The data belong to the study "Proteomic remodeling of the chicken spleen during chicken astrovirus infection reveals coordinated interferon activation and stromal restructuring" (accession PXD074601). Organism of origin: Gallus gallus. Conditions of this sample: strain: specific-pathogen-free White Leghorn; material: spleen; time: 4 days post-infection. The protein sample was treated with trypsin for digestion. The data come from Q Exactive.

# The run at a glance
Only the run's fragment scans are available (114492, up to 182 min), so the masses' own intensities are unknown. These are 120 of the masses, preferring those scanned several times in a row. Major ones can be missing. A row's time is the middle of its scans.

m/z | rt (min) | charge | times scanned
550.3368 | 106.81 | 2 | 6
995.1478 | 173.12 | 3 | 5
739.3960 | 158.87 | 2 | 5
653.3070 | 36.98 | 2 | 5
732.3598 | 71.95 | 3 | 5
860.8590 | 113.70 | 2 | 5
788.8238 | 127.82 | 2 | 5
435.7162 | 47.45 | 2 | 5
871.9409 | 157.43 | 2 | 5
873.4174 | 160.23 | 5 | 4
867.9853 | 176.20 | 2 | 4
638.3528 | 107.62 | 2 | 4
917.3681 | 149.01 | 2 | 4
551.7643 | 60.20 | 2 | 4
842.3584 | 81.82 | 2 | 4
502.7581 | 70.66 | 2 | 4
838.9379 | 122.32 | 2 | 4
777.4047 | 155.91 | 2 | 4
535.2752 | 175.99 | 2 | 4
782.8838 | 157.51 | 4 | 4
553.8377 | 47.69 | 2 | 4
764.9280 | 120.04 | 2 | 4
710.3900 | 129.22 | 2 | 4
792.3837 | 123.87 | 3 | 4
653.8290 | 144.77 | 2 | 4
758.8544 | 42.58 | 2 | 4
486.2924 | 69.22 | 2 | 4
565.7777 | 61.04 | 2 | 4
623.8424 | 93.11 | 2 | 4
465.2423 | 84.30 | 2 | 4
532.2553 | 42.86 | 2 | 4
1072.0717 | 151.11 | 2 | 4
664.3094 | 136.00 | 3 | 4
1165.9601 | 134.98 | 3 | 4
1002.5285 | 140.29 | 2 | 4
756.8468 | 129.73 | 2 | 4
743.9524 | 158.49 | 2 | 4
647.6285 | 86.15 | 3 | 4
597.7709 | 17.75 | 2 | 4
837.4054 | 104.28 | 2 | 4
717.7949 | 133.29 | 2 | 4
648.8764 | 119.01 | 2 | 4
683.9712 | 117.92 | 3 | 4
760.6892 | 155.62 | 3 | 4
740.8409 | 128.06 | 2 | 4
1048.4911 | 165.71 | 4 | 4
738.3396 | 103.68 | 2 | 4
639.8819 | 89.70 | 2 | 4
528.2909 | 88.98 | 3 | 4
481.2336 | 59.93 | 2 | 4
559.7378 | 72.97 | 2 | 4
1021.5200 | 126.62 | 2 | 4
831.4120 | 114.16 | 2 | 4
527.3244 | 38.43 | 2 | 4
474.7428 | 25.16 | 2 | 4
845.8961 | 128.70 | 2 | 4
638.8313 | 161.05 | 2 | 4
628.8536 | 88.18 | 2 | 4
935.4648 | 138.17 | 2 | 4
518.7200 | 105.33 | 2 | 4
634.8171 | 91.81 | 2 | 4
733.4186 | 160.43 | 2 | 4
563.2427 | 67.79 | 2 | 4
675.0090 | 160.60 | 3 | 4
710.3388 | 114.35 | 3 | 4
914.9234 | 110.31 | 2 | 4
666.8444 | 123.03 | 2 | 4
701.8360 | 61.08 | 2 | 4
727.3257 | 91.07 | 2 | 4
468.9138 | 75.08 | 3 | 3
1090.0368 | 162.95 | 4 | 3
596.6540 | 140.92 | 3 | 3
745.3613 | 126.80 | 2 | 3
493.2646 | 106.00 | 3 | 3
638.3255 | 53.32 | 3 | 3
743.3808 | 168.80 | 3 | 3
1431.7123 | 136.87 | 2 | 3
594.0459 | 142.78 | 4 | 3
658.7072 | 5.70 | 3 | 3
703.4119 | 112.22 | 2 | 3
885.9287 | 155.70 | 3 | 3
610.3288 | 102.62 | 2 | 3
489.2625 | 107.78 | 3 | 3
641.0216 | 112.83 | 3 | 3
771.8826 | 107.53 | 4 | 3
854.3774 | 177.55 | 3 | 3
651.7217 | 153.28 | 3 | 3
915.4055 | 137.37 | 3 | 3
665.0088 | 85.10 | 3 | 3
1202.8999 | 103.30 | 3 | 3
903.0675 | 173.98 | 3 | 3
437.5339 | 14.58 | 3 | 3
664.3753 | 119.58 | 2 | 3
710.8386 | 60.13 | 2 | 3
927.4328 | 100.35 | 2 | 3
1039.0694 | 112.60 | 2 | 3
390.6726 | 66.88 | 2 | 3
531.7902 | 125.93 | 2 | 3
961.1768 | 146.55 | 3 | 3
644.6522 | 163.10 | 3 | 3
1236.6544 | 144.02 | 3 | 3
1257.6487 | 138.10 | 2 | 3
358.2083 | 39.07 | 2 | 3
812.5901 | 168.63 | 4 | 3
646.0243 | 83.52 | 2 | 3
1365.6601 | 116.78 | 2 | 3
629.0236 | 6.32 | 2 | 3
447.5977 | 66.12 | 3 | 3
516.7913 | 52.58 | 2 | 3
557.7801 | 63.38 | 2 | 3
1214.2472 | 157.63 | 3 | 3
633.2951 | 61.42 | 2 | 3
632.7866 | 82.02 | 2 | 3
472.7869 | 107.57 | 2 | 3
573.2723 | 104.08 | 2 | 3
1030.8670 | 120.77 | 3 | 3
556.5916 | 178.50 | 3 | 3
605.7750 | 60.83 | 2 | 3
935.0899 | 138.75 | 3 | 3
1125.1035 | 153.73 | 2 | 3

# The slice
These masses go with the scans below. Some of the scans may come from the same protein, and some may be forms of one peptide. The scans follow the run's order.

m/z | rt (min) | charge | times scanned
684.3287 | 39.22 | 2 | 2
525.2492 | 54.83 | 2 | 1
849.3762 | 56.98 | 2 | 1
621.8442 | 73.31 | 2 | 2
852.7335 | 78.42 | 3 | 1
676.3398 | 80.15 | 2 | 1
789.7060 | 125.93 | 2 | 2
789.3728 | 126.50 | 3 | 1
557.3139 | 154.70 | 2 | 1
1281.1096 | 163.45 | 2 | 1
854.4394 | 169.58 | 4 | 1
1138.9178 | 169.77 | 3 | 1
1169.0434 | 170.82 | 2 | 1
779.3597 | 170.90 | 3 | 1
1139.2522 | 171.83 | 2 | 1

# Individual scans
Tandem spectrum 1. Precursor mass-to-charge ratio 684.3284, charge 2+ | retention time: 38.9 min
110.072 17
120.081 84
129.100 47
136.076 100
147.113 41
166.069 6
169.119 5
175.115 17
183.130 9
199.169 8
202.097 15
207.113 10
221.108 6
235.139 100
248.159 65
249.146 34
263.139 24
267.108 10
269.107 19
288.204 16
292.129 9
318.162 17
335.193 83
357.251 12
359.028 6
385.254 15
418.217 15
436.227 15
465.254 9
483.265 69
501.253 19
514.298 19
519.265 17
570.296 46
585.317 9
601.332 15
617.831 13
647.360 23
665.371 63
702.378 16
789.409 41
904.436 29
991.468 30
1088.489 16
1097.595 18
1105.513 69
Best candidate: YVNSDSTSPELR
Probability correct: 99%
From: Paired amphipathic helix protein Sin3a (SIN3A, E1BX21)
Fragment annotation: 136.076 -> Y immonium; 263.139 -> b(2); 288.204 -> y(2); 514.298 -> y(4); 601.332 -> y(5); 702.378 -> y(6); 789.409 -> y(7); 904.436 -> y(8); 991.468 -> y(9); 1088.489 -> y(10)-NH3; 1105.513 -> y(10)

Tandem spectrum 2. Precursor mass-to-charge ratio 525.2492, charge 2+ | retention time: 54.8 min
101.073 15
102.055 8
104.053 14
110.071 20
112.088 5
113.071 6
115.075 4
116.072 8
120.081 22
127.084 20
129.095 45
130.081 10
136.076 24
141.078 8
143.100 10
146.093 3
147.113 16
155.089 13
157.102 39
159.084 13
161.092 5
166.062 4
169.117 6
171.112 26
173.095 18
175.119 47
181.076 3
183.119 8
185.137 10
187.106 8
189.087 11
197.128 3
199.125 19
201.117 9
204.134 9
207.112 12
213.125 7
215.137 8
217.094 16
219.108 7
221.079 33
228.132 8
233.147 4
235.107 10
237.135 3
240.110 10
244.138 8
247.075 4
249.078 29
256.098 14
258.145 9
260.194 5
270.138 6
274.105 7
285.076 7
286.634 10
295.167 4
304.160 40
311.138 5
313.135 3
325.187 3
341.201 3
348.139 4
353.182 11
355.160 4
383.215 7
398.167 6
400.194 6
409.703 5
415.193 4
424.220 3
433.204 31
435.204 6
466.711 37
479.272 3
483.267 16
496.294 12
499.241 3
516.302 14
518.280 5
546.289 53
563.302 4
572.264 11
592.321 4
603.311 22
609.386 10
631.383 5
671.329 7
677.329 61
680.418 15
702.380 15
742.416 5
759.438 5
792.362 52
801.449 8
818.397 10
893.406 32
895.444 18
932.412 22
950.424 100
Best candidate: VGTDMLEER
Probability correct: 99%
From: Elongation factor 1-beta (EEF1B2, A0A8V0ZZR6)
Fragment annotation: 102.055 -> E immonium; 104.053 -> M immonium; 112.088 -> R-NH3 immonium; 175.119 -> y(1); 258.145 -> b(3); 274.105 -> int GTD; 304.160 -> y(2); 355.160 -> b(4)-H2O; 415.193 -> y(3)-H2O; 433.204 -> y(3); 466.711 -> y(8)-H2O++; 546.289 -> y(4); 677.329 -> y(5); 792.362 -> y(6); 893.406 -> y(7); 932.412 -> y(8)-H2O; 950.424 -> y(8)
Further peaks fit a co-eluting peptide: C[Methylthio]VVVGDGAVGK (2+, m/z 525.26): 147.113 -> y(1); 204.134 -> y(2); 348.139 -> b(3); 603.311 -> y(7); 702.380 -> y(8); 801.449 -> y(9)

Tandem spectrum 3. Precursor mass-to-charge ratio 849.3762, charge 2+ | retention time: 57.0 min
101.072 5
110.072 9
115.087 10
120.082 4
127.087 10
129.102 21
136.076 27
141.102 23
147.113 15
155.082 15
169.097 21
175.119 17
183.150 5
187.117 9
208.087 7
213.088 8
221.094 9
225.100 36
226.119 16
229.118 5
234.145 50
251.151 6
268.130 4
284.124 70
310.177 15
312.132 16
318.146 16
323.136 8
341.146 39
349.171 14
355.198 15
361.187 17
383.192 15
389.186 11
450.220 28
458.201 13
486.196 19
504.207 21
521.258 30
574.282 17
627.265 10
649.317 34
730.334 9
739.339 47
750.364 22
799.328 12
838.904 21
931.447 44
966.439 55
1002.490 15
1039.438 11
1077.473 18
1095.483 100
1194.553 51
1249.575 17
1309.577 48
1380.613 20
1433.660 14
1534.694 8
Best candidate: YGPADVEDTTGAATDSK
Probability correct: 99%
From: Elongation factor 1-beta (EEF1B2, A0A8V0ZZR6)
Fragment annotation: 127.087 -> int GP-CO; 129.102 -> y(1)-H2O; 136.076 -> Y immonium; 141.102 -> int PA-CO; 147.113 -> y(1); 155.082 -> int GP; 169.097 -> int PA; 221.094 -> b(2); 226.119 -> int GPA; 229.118 -> int VE; 234.145 -> y(2); 284.124 -> int PAD; 318.146 -> b(3); 341.146 -> int GPAD; 349.171 -> y(3); 361.187 -> a(4); 383.192 -> int PADV; 389.186 -> b(4); 450.220 -> y(4); 486.196 -> b(5)-H2O; 504.207 -> b(5); 521.258 -> y(5); 574.282 -> y(6)-H2O; 627.265 -> int PADVED; 649.317 -> y(7); 730.334 -> y(15)-H2O++; 739.339 -> y(15)++; 750.364 -> y(8); 966.439 -> y(10); 1077.473 -> y(11)-H2O; 1095.483 -> y(11); 1194.553 -> y(12); 1309.577 -> y(13); 1380.613 -> y(14); 1534.694 -> y(16)

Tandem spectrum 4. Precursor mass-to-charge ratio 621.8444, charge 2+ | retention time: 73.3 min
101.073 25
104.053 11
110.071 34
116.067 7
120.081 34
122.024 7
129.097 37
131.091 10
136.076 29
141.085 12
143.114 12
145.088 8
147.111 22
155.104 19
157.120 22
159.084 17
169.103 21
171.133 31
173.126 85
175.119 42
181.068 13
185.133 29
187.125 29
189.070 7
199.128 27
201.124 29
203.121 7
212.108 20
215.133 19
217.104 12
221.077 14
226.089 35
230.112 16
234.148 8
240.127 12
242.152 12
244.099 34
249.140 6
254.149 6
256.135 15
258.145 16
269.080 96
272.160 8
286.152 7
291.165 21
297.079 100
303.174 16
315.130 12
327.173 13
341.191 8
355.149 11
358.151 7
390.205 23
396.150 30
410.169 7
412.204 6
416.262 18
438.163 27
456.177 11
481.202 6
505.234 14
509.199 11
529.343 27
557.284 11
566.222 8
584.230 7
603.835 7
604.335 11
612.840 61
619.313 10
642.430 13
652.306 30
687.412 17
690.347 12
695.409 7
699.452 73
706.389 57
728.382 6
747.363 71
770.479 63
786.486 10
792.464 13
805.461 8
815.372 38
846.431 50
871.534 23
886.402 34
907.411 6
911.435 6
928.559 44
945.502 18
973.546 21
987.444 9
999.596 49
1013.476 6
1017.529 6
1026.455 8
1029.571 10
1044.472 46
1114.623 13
Best candidate: unknown
Part of the spectrum fits: C[Methylthio]FVVGADNVGSK (2+, m/z 621.29): 291.165 -> y(3); 690.347 -> y(7); 747.363 -> y(8); 846.431 -> y(9); 945.502 -> y(10)

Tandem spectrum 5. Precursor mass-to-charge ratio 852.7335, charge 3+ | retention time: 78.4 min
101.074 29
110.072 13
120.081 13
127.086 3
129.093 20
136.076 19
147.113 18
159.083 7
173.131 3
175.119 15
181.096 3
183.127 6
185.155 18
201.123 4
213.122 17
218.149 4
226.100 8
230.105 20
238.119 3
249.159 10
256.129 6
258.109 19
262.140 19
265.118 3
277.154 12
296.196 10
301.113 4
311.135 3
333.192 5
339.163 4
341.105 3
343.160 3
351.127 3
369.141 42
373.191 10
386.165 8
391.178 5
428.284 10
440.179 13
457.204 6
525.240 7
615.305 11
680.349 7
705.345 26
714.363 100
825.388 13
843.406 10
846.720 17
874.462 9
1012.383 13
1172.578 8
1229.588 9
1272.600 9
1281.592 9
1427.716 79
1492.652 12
Best candidate: QEQASEDNAGVPTGPHLSLAYEDK
Probability correct: 90%
From: Paired amphipathic helix protein Sin3a (SIN3A, E1BX21)
Fragment annotation: 110.072 -> H immonium; 136.076 -> Y immonium; 147.113 -> y(1); 201.123 -> int LS; 238.119 -> int PTG-H2O; 256.129 -> int PTG; 258.109 -> b(2); 262.140 -> y(2); 301.113 -> int DNA; 369.141 -> b(3)-NH3; 386.165 -> b(3); 391.178 -> y(3); 440.179 -> b(4)-NH3; 457.204 -> b(4); 615.305 -> y(11)++; 714.363 -> y(13)++; 825.388 -> y(7); 846.720 -> precursor-H2O+++; 1012.383 -> b(10)-H2O; 1172.578 -> y(10); 1427.716 -> y(13)

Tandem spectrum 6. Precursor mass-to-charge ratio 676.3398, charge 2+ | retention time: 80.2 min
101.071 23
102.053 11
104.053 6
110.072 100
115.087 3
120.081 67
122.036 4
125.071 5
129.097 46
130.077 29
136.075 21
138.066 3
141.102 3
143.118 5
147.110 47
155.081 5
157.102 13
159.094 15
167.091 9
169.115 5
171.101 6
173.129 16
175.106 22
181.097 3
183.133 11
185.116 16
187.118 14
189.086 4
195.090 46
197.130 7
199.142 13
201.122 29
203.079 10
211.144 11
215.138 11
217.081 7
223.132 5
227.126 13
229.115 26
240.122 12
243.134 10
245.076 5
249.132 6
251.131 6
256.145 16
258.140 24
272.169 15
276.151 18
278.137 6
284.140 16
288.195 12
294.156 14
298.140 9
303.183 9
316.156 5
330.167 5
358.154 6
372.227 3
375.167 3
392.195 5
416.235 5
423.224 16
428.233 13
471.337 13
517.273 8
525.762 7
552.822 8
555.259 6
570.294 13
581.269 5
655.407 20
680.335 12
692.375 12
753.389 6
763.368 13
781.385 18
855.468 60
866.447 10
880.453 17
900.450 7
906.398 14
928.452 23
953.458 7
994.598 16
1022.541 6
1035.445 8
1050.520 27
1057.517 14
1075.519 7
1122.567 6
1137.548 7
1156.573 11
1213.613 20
Best candidate: HGVGTESLFFEK picked at isotope +1
Probability correct: 99%
From: Paired amphipathic helix protein Sin3a (SIN3A, E1BX21)
Fragment annotation: 110.072 -> H immonium; 120.081 -> F immonium; 167.091 -> a(2); 195.090 -> b(2); 258.140 -> y(2)-H2O; 276.151 -> y(2); 294.156 -> b(3); 330.167 -> int ESL; 423.224 -> y(3); 570.294 -> y(4); 581.269 -> b(6); 753.389 -> y(6)-NH3; 763.368 -> b(8)-H2O; 781.385 -> b(8); 928.452 -> b(9); 1057.517 -> y(9); 1075.519 -> b(10); 1156.573 -> y(10); 1213.613 -> y(11)

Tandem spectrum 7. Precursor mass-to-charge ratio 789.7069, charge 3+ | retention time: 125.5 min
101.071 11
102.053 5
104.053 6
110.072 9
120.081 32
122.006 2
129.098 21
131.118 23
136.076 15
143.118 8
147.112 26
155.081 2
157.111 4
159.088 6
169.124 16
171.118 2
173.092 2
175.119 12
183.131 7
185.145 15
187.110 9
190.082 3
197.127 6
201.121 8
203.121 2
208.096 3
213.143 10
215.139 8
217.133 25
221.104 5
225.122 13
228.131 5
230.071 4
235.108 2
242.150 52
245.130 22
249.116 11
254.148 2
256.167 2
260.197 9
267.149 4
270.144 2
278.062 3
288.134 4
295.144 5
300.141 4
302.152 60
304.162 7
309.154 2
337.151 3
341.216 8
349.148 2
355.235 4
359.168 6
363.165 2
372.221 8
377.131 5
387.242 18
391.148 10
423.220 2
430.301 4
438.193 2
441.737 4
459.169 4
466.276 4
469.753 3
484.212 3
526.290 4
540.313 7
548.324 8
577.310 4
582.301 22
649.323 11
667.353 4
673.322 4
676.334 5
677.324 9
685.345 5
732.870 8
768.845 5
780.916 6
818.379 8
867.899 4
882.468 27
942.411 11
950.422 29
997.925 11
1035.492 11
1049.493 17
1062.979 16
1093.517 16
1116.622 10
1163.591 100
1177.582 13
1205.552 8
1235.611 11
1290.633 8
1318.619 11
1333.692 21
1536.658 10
Best candidate: LQIQC[Methylthio]VVEDDKVGTDMLEER picked at isotope +1
Probability correct: 99%
From: Elongation factor 1-beta (EEF1B2, A0A8V0ZZR6)
Fragment annotation: 101.071 -> Q immonium; 104.053 -> M immonium; 175.119 -> y(1); 208.096 -> y(3)-H2O++; 225.122 -> b(2)-NH3; 242.150 -> b(2); 304.162 -> y(2); 355.235 -> b(3); 377.131 -> int QC[Methylthio]V; 391.148 -> int IQC[Methylthio]; 438.193 -> y(7)-H2O++; 459.169 -> int VEDD; 677.324 -> y(5); 768.845 -> y(13)++; 818.379 -> y(14)++; 867.899 -> y(15)++; 942.411 -> y(16)++; 950.422 -> y(8); 997.925 -> y(17)-NH3++; 1049.493 -> y(9); 1062.979 -> y(18)++; 1177.582 -> y(10); 1536.658 -> y(13)

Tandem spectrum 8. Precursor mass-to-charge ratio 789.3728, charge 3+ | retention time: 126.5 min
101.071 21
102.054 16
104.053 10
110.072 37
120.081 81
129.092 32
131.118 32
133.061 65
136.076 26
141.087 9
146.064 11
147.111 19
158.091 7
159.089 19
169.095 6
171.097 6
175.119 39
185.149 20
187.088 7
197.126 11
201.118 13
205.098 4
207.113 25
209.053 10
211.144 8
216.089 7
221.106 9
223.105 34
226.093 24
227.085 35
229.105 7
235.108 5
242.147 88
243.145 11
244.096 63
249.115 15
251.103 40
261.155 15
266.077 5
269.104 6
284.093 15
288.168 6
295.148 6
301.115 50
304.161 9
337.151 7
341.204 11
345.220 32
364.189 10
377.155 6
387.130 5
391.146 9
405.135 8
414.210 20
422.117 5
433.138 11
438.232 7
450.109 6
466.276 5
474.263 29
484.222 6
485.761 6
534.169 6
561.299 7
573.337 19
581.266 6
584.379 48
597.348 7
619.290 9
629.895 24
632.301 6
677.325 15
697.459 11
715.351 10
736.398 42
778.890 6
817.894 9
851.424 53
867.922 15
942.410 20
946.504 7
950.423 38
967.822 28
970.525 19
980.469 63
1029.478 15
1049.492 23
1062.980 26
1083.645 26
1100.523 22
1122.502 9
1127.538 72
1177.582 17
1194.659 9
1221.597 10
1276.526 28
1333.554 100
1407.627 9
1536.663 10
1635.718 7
Compared with scan 2, this peptide measures about 1316.61 Da heavier. Shared peaks include that scan's y(1), y(2), y(5) and y(8).
Best candidate: LQIQC[Methylthio]VVEDDKVGTDMLEER
Probability correct: 99%
From: Elongation factor 1-beta (EEF1B2, A0A8V0ZZR6)
Fragment annotation: 101.071 -> Q immonium; 102.054 -> E immonium; 104.053 -> M immonium; 158.091 -> y(1)-NH3; 175.119 -> y(1); 242.147 -> b(2); 304.161 -> y(2); 677.325 -> y(5); 867.922 -> y(15)++; 942.410 -> y(16)++; 950.423 -> y(8); 1049.492 -> y(9); 1062.980 -> y(18)++; 1177.582 -> y(10); 1407.627 -> y(12); 1536.663 -> y(13)
Further peaks fit a co-eluting peptide: DQGC[Methylthio]FEDYVEGLR (2+, m/z 788.82): 301.115 -> b(3); 450.109 -> b(4); 474.263 -> y(4); 573.337 -> y(5); 736.398 -> y(6); 851.424 -> y(7); 980.469 -> y(8); 1127.538 -> y(9); 1276.526 -> y(10); 1333.554 -> y(11)

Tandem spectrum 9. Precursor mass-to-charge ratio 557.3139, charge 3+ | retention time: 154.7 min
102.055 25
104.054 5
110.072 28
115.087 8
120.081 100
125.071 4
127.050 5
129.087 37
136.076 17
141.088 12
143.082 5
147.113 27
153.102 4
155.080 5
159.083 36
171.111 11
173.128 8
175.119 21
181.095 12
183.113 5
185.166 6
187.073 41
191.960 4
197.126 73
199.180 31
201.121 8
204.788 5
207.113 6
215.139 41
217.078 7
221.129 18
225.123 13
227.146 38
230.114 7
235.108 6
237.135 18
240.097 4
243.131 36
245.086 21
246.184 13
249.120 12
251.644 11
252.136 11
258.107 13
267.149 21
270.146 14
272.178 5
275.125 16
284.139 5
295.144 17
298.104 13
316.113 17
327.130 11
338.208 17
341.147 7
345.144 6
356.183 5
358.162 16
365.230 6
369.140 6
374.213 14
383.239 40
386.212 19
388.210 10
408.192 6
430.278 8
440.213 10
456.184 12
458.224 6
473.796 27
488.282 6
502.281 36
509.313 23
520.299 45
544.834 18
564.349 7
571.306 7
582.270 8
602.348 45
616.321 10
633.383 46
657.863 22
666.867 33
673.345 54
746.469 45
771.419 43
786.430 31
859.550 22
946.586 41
Best candidate: [Gln->pyro-Glu]-QILEDAASLIIHHVK
Probability correct: 99%
From: Paired amphipathic helix protein Sin3a (SIN3A, E1BX21)
Fragment annotation: 102.055 -> E immonium; 110.072 -> H immonium; 147.113 -> y(1); 197.126 -> a(2); 207.113 -> b(2)-H2O; 225.123 -> b(2); 230.114 -> int AAS; 246.184 -> y(2); 252.136 -> y(4)-NH3++; 258.107 -> int DAA; 298.104 -> int EDA-H2O; 316.113 -> int EDA; 338.208 -> b(3); 345.144 -> int DAAS; 358.162 -> int LED; 365.230 -> y(6)-NH3++; 383.239 -> y(3); 388.210 -> int IHH; 430.278 -> y(7)++; 473.796 -> y(8)++; 509.313 -> y(9)++; 520.299 -> y(4); 544.834 -> y(10)++; 582.270 -> b(5); 602.348 -> y(11)++; 633.383 -> y(5); 657.863 -> y(12)-H2O++; 666.867 -> y(12)++; 746.469 -> y(6); 859.550 -> y(7); 946.586 -> y(8)

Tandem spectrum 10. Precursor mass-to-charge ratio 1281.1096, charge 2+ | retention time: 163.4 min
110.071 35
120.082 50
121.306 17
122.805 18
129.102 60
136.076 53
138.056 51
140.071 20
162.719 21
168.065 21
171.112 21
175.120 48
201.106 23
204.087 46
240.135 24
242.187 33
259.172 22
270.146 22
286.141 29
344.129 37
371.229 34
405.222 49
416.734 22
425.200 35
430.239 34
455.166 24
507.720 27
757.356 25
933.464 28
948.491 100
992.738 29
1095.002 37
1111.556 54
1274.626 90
Best candidate: LKEPMDIDVEDYYPAFLDMVR picked at isotope +2
Probability correct: 90%
From: Paired amphipathic helix protein Sin3a (SIN3A, E1BX21)
Fragment annotation: 120.082 -> F immonium; 136.076 -> Y immonium; 175.120 -> y(1); 242.187 -> b(2); 344.129 -> int PMD; 371.229 -> b(3); 405.222 -> y(3); 948.491 -> y(8); 1095.002 -> y(18)++; 1111.556 -> y(9); 1274.626 -> y(10)

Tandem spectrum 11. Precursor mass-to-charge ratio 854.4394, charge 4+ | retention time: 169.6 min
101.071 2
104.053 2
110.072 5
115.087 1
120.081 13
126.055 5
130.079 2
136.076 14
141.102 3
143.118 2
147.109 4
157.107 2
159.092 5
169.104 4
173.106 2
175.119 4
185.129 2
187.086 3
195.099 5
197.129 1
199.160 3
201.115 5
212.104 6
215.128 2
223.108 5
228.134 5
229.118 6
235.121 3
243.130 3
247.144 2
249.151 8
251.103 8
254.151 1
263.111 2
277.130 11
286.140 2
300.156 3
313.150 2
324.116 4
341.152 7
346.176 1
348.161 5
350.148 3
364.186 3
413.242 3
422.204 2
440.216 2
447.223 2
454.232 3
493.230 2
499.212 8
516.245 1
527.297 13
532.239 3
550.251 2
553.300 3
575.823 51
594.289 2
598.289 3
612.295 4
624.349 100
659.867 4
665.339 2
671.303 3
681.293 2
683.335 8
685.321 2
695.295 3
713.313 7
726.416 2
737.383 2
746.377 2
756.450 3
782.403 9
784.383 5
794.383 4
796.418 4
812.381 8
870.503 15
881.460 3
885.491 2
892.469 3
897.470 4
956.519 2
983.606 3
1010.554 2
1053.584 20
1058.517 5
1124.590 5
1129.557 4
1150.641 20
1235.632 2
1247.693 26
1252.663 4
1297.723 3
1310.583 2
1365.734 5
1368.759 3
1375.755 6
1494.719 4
Best candidate: SYIEGYVPSQADIAVFEAVGAPPPAELFHALR
Probability correct: 99%
From: Elongation factor 1-beta (EEF1B2, A0A8V0ZZR6)
Fragment annotation: 101.071 -> Q immonium; 110.072 -> H immonium; 120.081 -> F immonium; 136.076 -> Y immonium; 157.107 -> y(1)-H2O; 175.119 -> y(1); 185.129 -> int IA; 197.129 -> int VP; 215.128 -> y(5)+++; 223.108 -> a(2); 228.134 -> int AVG; 229.118 -> int DI; 247.144 -> int VF; 251.103 -> b(2); 300.156 -> int IEG; 313.150 -> int PSQ; 346.176 -> b(3)-H2O; 364.186 -> b(3); 447.223 -> int YVPS; 493.230 -> b(4); 499.212 -> int PSQAD; 527.297 -> y(9)++; 532.239 -> b(5)-H2O; 550.251 -> b(5); 575.823 -> y(10)++; 612.295 -> int PSQADI; 624.349 -> y(11)++; 659.867 -> y(12)++; 685.321 -> a(6); 713.313 -> b(6); 756.450 -> y(6); 812.381 -> b(7); 885.491 -> y(7); 1053.584 -> y(9); 1150.641 -> y(10); 1247.693 -> y(11); 1310.583 -> b(12); 1375.755 -> y(13); 1494.719 -> b(14)
Further peaks fit a co-eluting peptide: NPELQNLLLDDFFK (2+, m/z 853.44): 212.104 -> b(2); 454.232 -> b(4); 671.303 -> y(5); 784.383 -> y(6); 897.470 -> y(7); 1010.554 -> y(8); 1252.663 -> y(10); 1365.734 -> y(11)

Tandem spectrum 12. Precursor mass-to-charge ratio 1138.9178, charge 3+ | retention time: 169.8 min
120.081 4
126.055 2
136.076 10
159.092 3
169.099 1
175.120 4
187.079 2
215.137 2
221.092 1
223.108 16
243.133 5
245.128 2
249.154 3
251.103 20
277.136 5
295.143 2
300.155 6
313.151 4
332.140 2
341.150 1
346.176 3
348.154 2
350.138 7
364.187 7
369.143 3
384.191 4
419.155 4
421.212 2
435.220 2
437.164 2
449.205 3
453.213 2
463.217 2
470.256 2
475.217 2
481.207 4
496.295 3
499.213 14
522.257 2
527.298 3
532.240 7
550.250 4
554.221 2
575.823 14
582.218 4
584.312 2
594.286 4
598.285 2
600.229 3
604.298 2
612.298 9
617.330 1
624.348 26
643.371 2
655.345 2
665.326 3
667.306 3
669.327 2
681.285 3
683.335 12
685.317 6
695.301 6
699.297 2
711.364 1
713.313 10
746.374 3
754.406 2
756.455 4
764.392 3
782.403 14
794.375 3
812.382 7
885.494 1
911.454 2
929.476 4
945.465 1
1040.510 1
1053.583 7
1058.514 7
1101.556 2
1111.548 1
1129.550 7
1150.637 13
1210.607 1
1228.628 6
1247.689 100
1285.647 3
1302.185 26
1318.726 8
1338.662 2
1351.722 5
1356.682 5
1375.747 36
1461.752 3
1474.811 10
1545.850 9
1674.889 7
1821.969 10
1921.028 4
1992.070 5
Same neutral mass as scan 11, at another charge and at about the same time. The peaks in common include that scan's y(7), y(9), y(9)++, y(10), y(10)++, y(11), y(11)++ and y(13).
Best candidate: SYIEGYVPSQADIAVFEAVGAPPPAELFHALR
Probability correct: 99%
From: Elongation factor 1-beta (EEF1B2, A0A8V0ZZR6)
Fragment annotation: 120.081 -> F immonium; 136.076 -> Y immonium; 175.120 -> y(1); 215.137 -> int IE-CO; 221.092 -> int GY; 223.108 -> a(2); 243.133 -> int IE; 251.103 -> b(2); 295.143 -> int PSQ-H2O; 300.155 -> int IEG; 313.151 -> int PSQ; 346.176 -> b(3)-H2O; 348.154 -> int FEA; 364.187 -> b(3); 384.191 -> int PSQA; 449.205 -> int EGYV; 463.217 -> int YIEG; 470.256 -> y(8)-NH3++; 475.217 -> b(4)-H2O; 496.295 -> y(4); 499.213 -> int PSQAD; 522.257 -> a(5); 527.298 -> y(9)++; 532.240 -> b(5)-H2O; 550.250 -> b(5); 575.823 -> y(10)++; 612.298 -> int PSQADI; 624.348 -> y(11)++; 643.371 -> y(5); 655.345 -> int PPAELF; 685.317 -> a(6); 695.301 -> b(6)-H2O; 713.313 -> b(6); 756.455 -> y(6); 794.375 -> b(7)-H2O; 812.382 -> b(7); 885.494 -> y(7); 1053.583 -> y(9); 1150.637 -> y(10); 1247.689 -> y(11); 1302.185 -> y(25)++; 1318.726 -> y(12); 1351.722 -> y(26)++; 1375.747 -> y(13); 1461.752 -> y(28)++; 1474.811 -> y(14); 1545.850 -> y(15); 1674.889 -> y(16); 1821.969 -> y(17); 1921.028 -> y(18); 1992.070 -> y(19)

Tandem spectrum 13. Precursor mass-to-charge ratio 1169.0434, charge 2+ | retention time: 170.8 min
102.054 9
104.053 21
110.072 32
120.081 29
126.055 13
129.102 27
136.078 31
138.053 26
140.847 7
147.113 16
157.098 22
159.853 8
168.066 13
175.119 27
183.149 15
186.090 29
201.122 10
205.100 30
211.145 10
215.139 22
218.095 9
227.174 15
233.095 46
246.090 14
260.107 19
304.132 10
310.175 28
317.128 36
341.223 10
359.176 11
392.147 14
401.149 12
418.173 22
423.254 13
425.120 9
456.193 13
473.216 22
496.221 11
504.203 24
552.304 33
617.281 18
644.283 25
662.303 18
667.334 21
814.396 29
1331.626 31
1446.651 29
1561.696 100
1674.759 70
Best candidate: TMANMLIDDTSSEIFDELYK picked at isotope +1
Probability correct: 99%
From: a variant or close relative of Tumor necrosis factor alpha-induced protein 8-like protein 1 (TNFAIP8L1, Q5ZJU8)
Fragment annotation: 102.054 -> E immonium; 104.053 -> M immonium; 120.081 -> F immonium; 129.102 -> y(1)-H2O; 136.078 -> Y immonium; 147.113 -> y(1); 205.100 -> a(2); 218.095 -> int NM-CO; 227.174 -> int LI; 233.095 -> b(2); 246.090 -> int NM; 304.132 -> b(3); 310.175 -> y(2); 317.128 -> int MAN; 359.176 -> int NML; 392.147 -> int FDE; 401.149 -> b(4)-NH3; 418.173 -> b(4); 423.254 -> y(3); 552.304 -> y(4); 644.283 -> b(6)-H2O; 662.303 -> b(6); 667.334 -> y(5); 814.396 -> y(6); 1331.626 -> y(11); 1446.651 -> y(12); 1561.696 -> y(13); 1674.759 -> y(14)

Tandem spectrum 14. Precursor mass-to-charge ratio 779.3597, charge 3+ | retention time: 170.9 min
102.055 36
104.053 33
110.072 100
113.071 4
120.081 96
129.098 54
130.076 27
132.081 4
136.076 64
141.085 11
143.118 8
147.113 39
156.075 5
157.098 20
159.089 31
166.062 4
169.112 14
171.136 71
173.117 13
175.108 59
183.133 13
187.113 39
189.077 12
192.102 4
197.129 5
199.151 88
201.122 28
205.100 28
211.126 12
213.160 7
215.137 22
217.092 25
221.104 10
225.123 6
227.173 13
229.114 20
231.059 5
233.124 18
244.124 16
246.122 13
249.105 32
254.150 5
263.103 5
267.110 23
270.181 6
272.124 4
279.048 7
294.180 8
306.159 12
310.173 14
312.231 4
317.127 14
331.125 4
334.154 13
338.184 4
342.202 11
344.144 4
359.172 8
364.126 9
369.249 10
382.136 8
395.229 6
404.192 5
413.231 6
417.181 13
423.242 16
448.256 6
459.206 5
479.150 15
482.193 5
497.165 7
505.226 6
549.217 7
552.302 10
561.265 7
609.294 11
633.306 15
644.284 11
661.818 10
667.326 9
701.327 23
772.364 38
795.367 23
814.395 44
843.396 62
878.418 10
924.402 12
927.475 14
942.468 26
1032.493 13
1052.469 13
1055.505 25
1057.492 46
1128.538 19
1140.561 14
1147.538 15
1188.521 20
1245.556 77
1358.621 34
Best candidate: TMANMLIDDTSSEIFDELYK
Probability correct: 90%
From: a variant or close relative of Tumor necrosis factor alpha-induced protein 8-like protein 1 (TNFAIP8L1, Q5ZJU8)
Fragment annotation: 102.055 -> E immonium; 104.053 -> M immonium; 120.081 -> F immonium; 136.076 -> Y immonium; 147.113 -> y(1); 205.100 -> a(2); 310.173 -> y(2); 549.217 -> b(5); 552.302 -> y(4); 644.284 -> b(6)-H2O; 667.326 -> y(5); 814.395 -> y(6); 927.475 -> y(7)
Further peaks fit a co-eluting peptide: VVIGMDVAASEFYR (2+, m/z 778.89): 369.249 -> b(4); 701.327 -> y(5); 772.364 -> y(6); 843.396 -> y(7); 942.468 -> y(8); 1057.492 -> y(9); 1245.556 -> y(11)

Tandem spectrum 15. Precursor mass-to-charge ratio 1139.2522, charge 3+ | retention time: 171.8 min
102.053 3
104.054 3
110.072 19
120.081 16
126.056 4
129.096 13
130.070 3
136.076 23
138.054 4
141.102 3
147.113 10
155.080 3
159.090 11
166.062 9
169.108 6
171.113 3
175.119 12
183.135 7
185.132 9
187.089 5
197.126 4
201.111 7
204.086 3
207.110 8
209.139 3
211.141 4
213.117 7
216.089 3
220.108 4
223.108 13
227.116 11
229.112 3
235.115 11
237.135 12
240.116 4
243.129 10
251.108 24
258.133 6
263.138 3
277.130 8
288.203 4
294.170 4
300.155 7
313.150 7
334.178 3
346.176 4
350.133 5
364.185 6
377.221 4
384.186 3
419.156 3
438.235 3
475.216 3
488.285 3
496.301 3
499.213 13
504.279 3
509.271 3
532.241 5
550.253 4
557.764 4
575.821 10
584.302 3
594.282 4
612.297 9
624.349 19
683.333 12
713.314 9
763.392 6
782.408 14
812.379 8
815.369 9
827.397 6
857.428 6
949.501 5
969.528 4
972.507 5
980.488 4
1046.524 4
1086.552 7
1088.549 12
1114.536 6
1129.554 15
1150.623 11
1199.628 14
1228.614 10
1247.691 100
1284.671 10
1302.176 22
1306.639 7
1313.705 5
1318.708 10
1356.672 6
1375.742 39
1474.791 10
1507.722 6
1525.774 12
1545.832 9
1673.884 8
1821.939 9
Best candidate: SYIEGYVPSQADIAVFEAVGAPPPAELFHALR picked at isotope +1
Probability correct: 90%
From: Elongation factor 1-beta (EEF1B2, A0A8V0ZZR6)
Fragment annotation: 102.053 -> E immonium; 110.072 -> H immonium; 120.081 -> F immonium; 136.076 -> Y immonium; 171.113 -> int AV; 175.119 -> y(1); 197.126 -> int VP; 223.108 -> a(2); 263.138 -> int YV; 288.203 -> y(2); 300.155 -> int IEG; 313.150 -> int PSQ; 346.176 -> b(3)-H2O; 350.133 -> int EGY; 364.185 -> b(3); 384.186 -> int PSQA; 475.216 -> b(4)-H2O; 496.301 -> y(4); 499.213 -> int PSQAD; 532.241 -> b(5)-H2O; 550.253 -> b(5); 575.821 -> y(10)++; 612.297 -> int PSQADI; 624.349 -> y(11)++; 713.314 -> b(6); 812.379 -> b(7); 1150.623 -> y(10); 1247.691 -> y(11); 1302.176 -> y(25)++; 1318.708 -> y(12); 1375.742 -> y(13); 1474.791 -> y(14); 1545.832 -> y(15); 1821.939 -> y(17)

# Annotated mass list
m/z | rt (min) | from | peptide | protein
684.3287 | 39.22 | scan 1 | YVNSDSTSPELR | SIN3A
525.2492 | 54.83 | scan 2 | VGTDMLEER | EEF1B2
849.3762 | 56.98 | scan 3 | YGPADVEDTTGAATDSK | EEF1B2
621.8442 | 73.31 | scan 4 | unknown | -
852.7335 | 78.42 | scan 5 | QEQASEDNAGVPTGPHLSLAYEDK | SIN3A
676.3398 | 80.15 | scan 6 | HGVGTESLFFEK picked at isotope +1 | SIN3A
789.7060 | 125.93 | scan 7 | LQIQC[Methylthio]VVEDDKVGTDMLEER picked at isotope +1 | EEF1B2
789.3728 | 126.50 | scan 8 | LQIQC[Methylthio]VVEDDKVGTDMLEER | EEF1B2
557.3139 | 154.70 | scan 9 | [Gln->pyro-Glu]-QILEDAASLIIHHVK | SIN3A
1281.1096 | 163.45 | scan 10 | LKEPMDIDVEDYYPAFLDMVR picked at isotope +2 | SIN3A
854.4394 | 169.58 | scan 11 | SYIEGYVPSQADIAVFEAVGAPPPAELFHALR | EEF1B2
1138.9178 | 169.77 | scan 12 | SYIEGYVPSQADIAVFEAVGAPPPAELFHALR | EEF1B2
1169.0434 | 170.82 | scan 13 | TMANMLIDDTSSEIFDELYK picked at isotope +1 | a variant or close relative of TNFAIP8L1
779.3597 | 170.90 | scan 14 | TMANMLIDDTSSEIFDELYK | a variant or close relative of TNFAIP8L1
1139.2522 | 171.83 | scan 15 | SYIEGYVPSQADIAVFEAVGAPPPAELFHALR picked at isotope +1 | EEF1B2

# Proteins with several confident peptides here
- Scans 1, 5, 6, 9 and 10: 5 peptides of Paired amphipathic helix protein Sin3a (SIN3A, E1BX21). These scans cover residues 459-470, 762-800, 948-968 and 1106-1117 of its 1274 residues.
- Scans 2, 3, 7, 8, 11, 12 and 15: 4 peptides of Elongation factor 1-beta (EEF1B2, A0A8V0ZZR6). These scans cover residues 23-54, 79-95 and 186-205 of its 227 residues.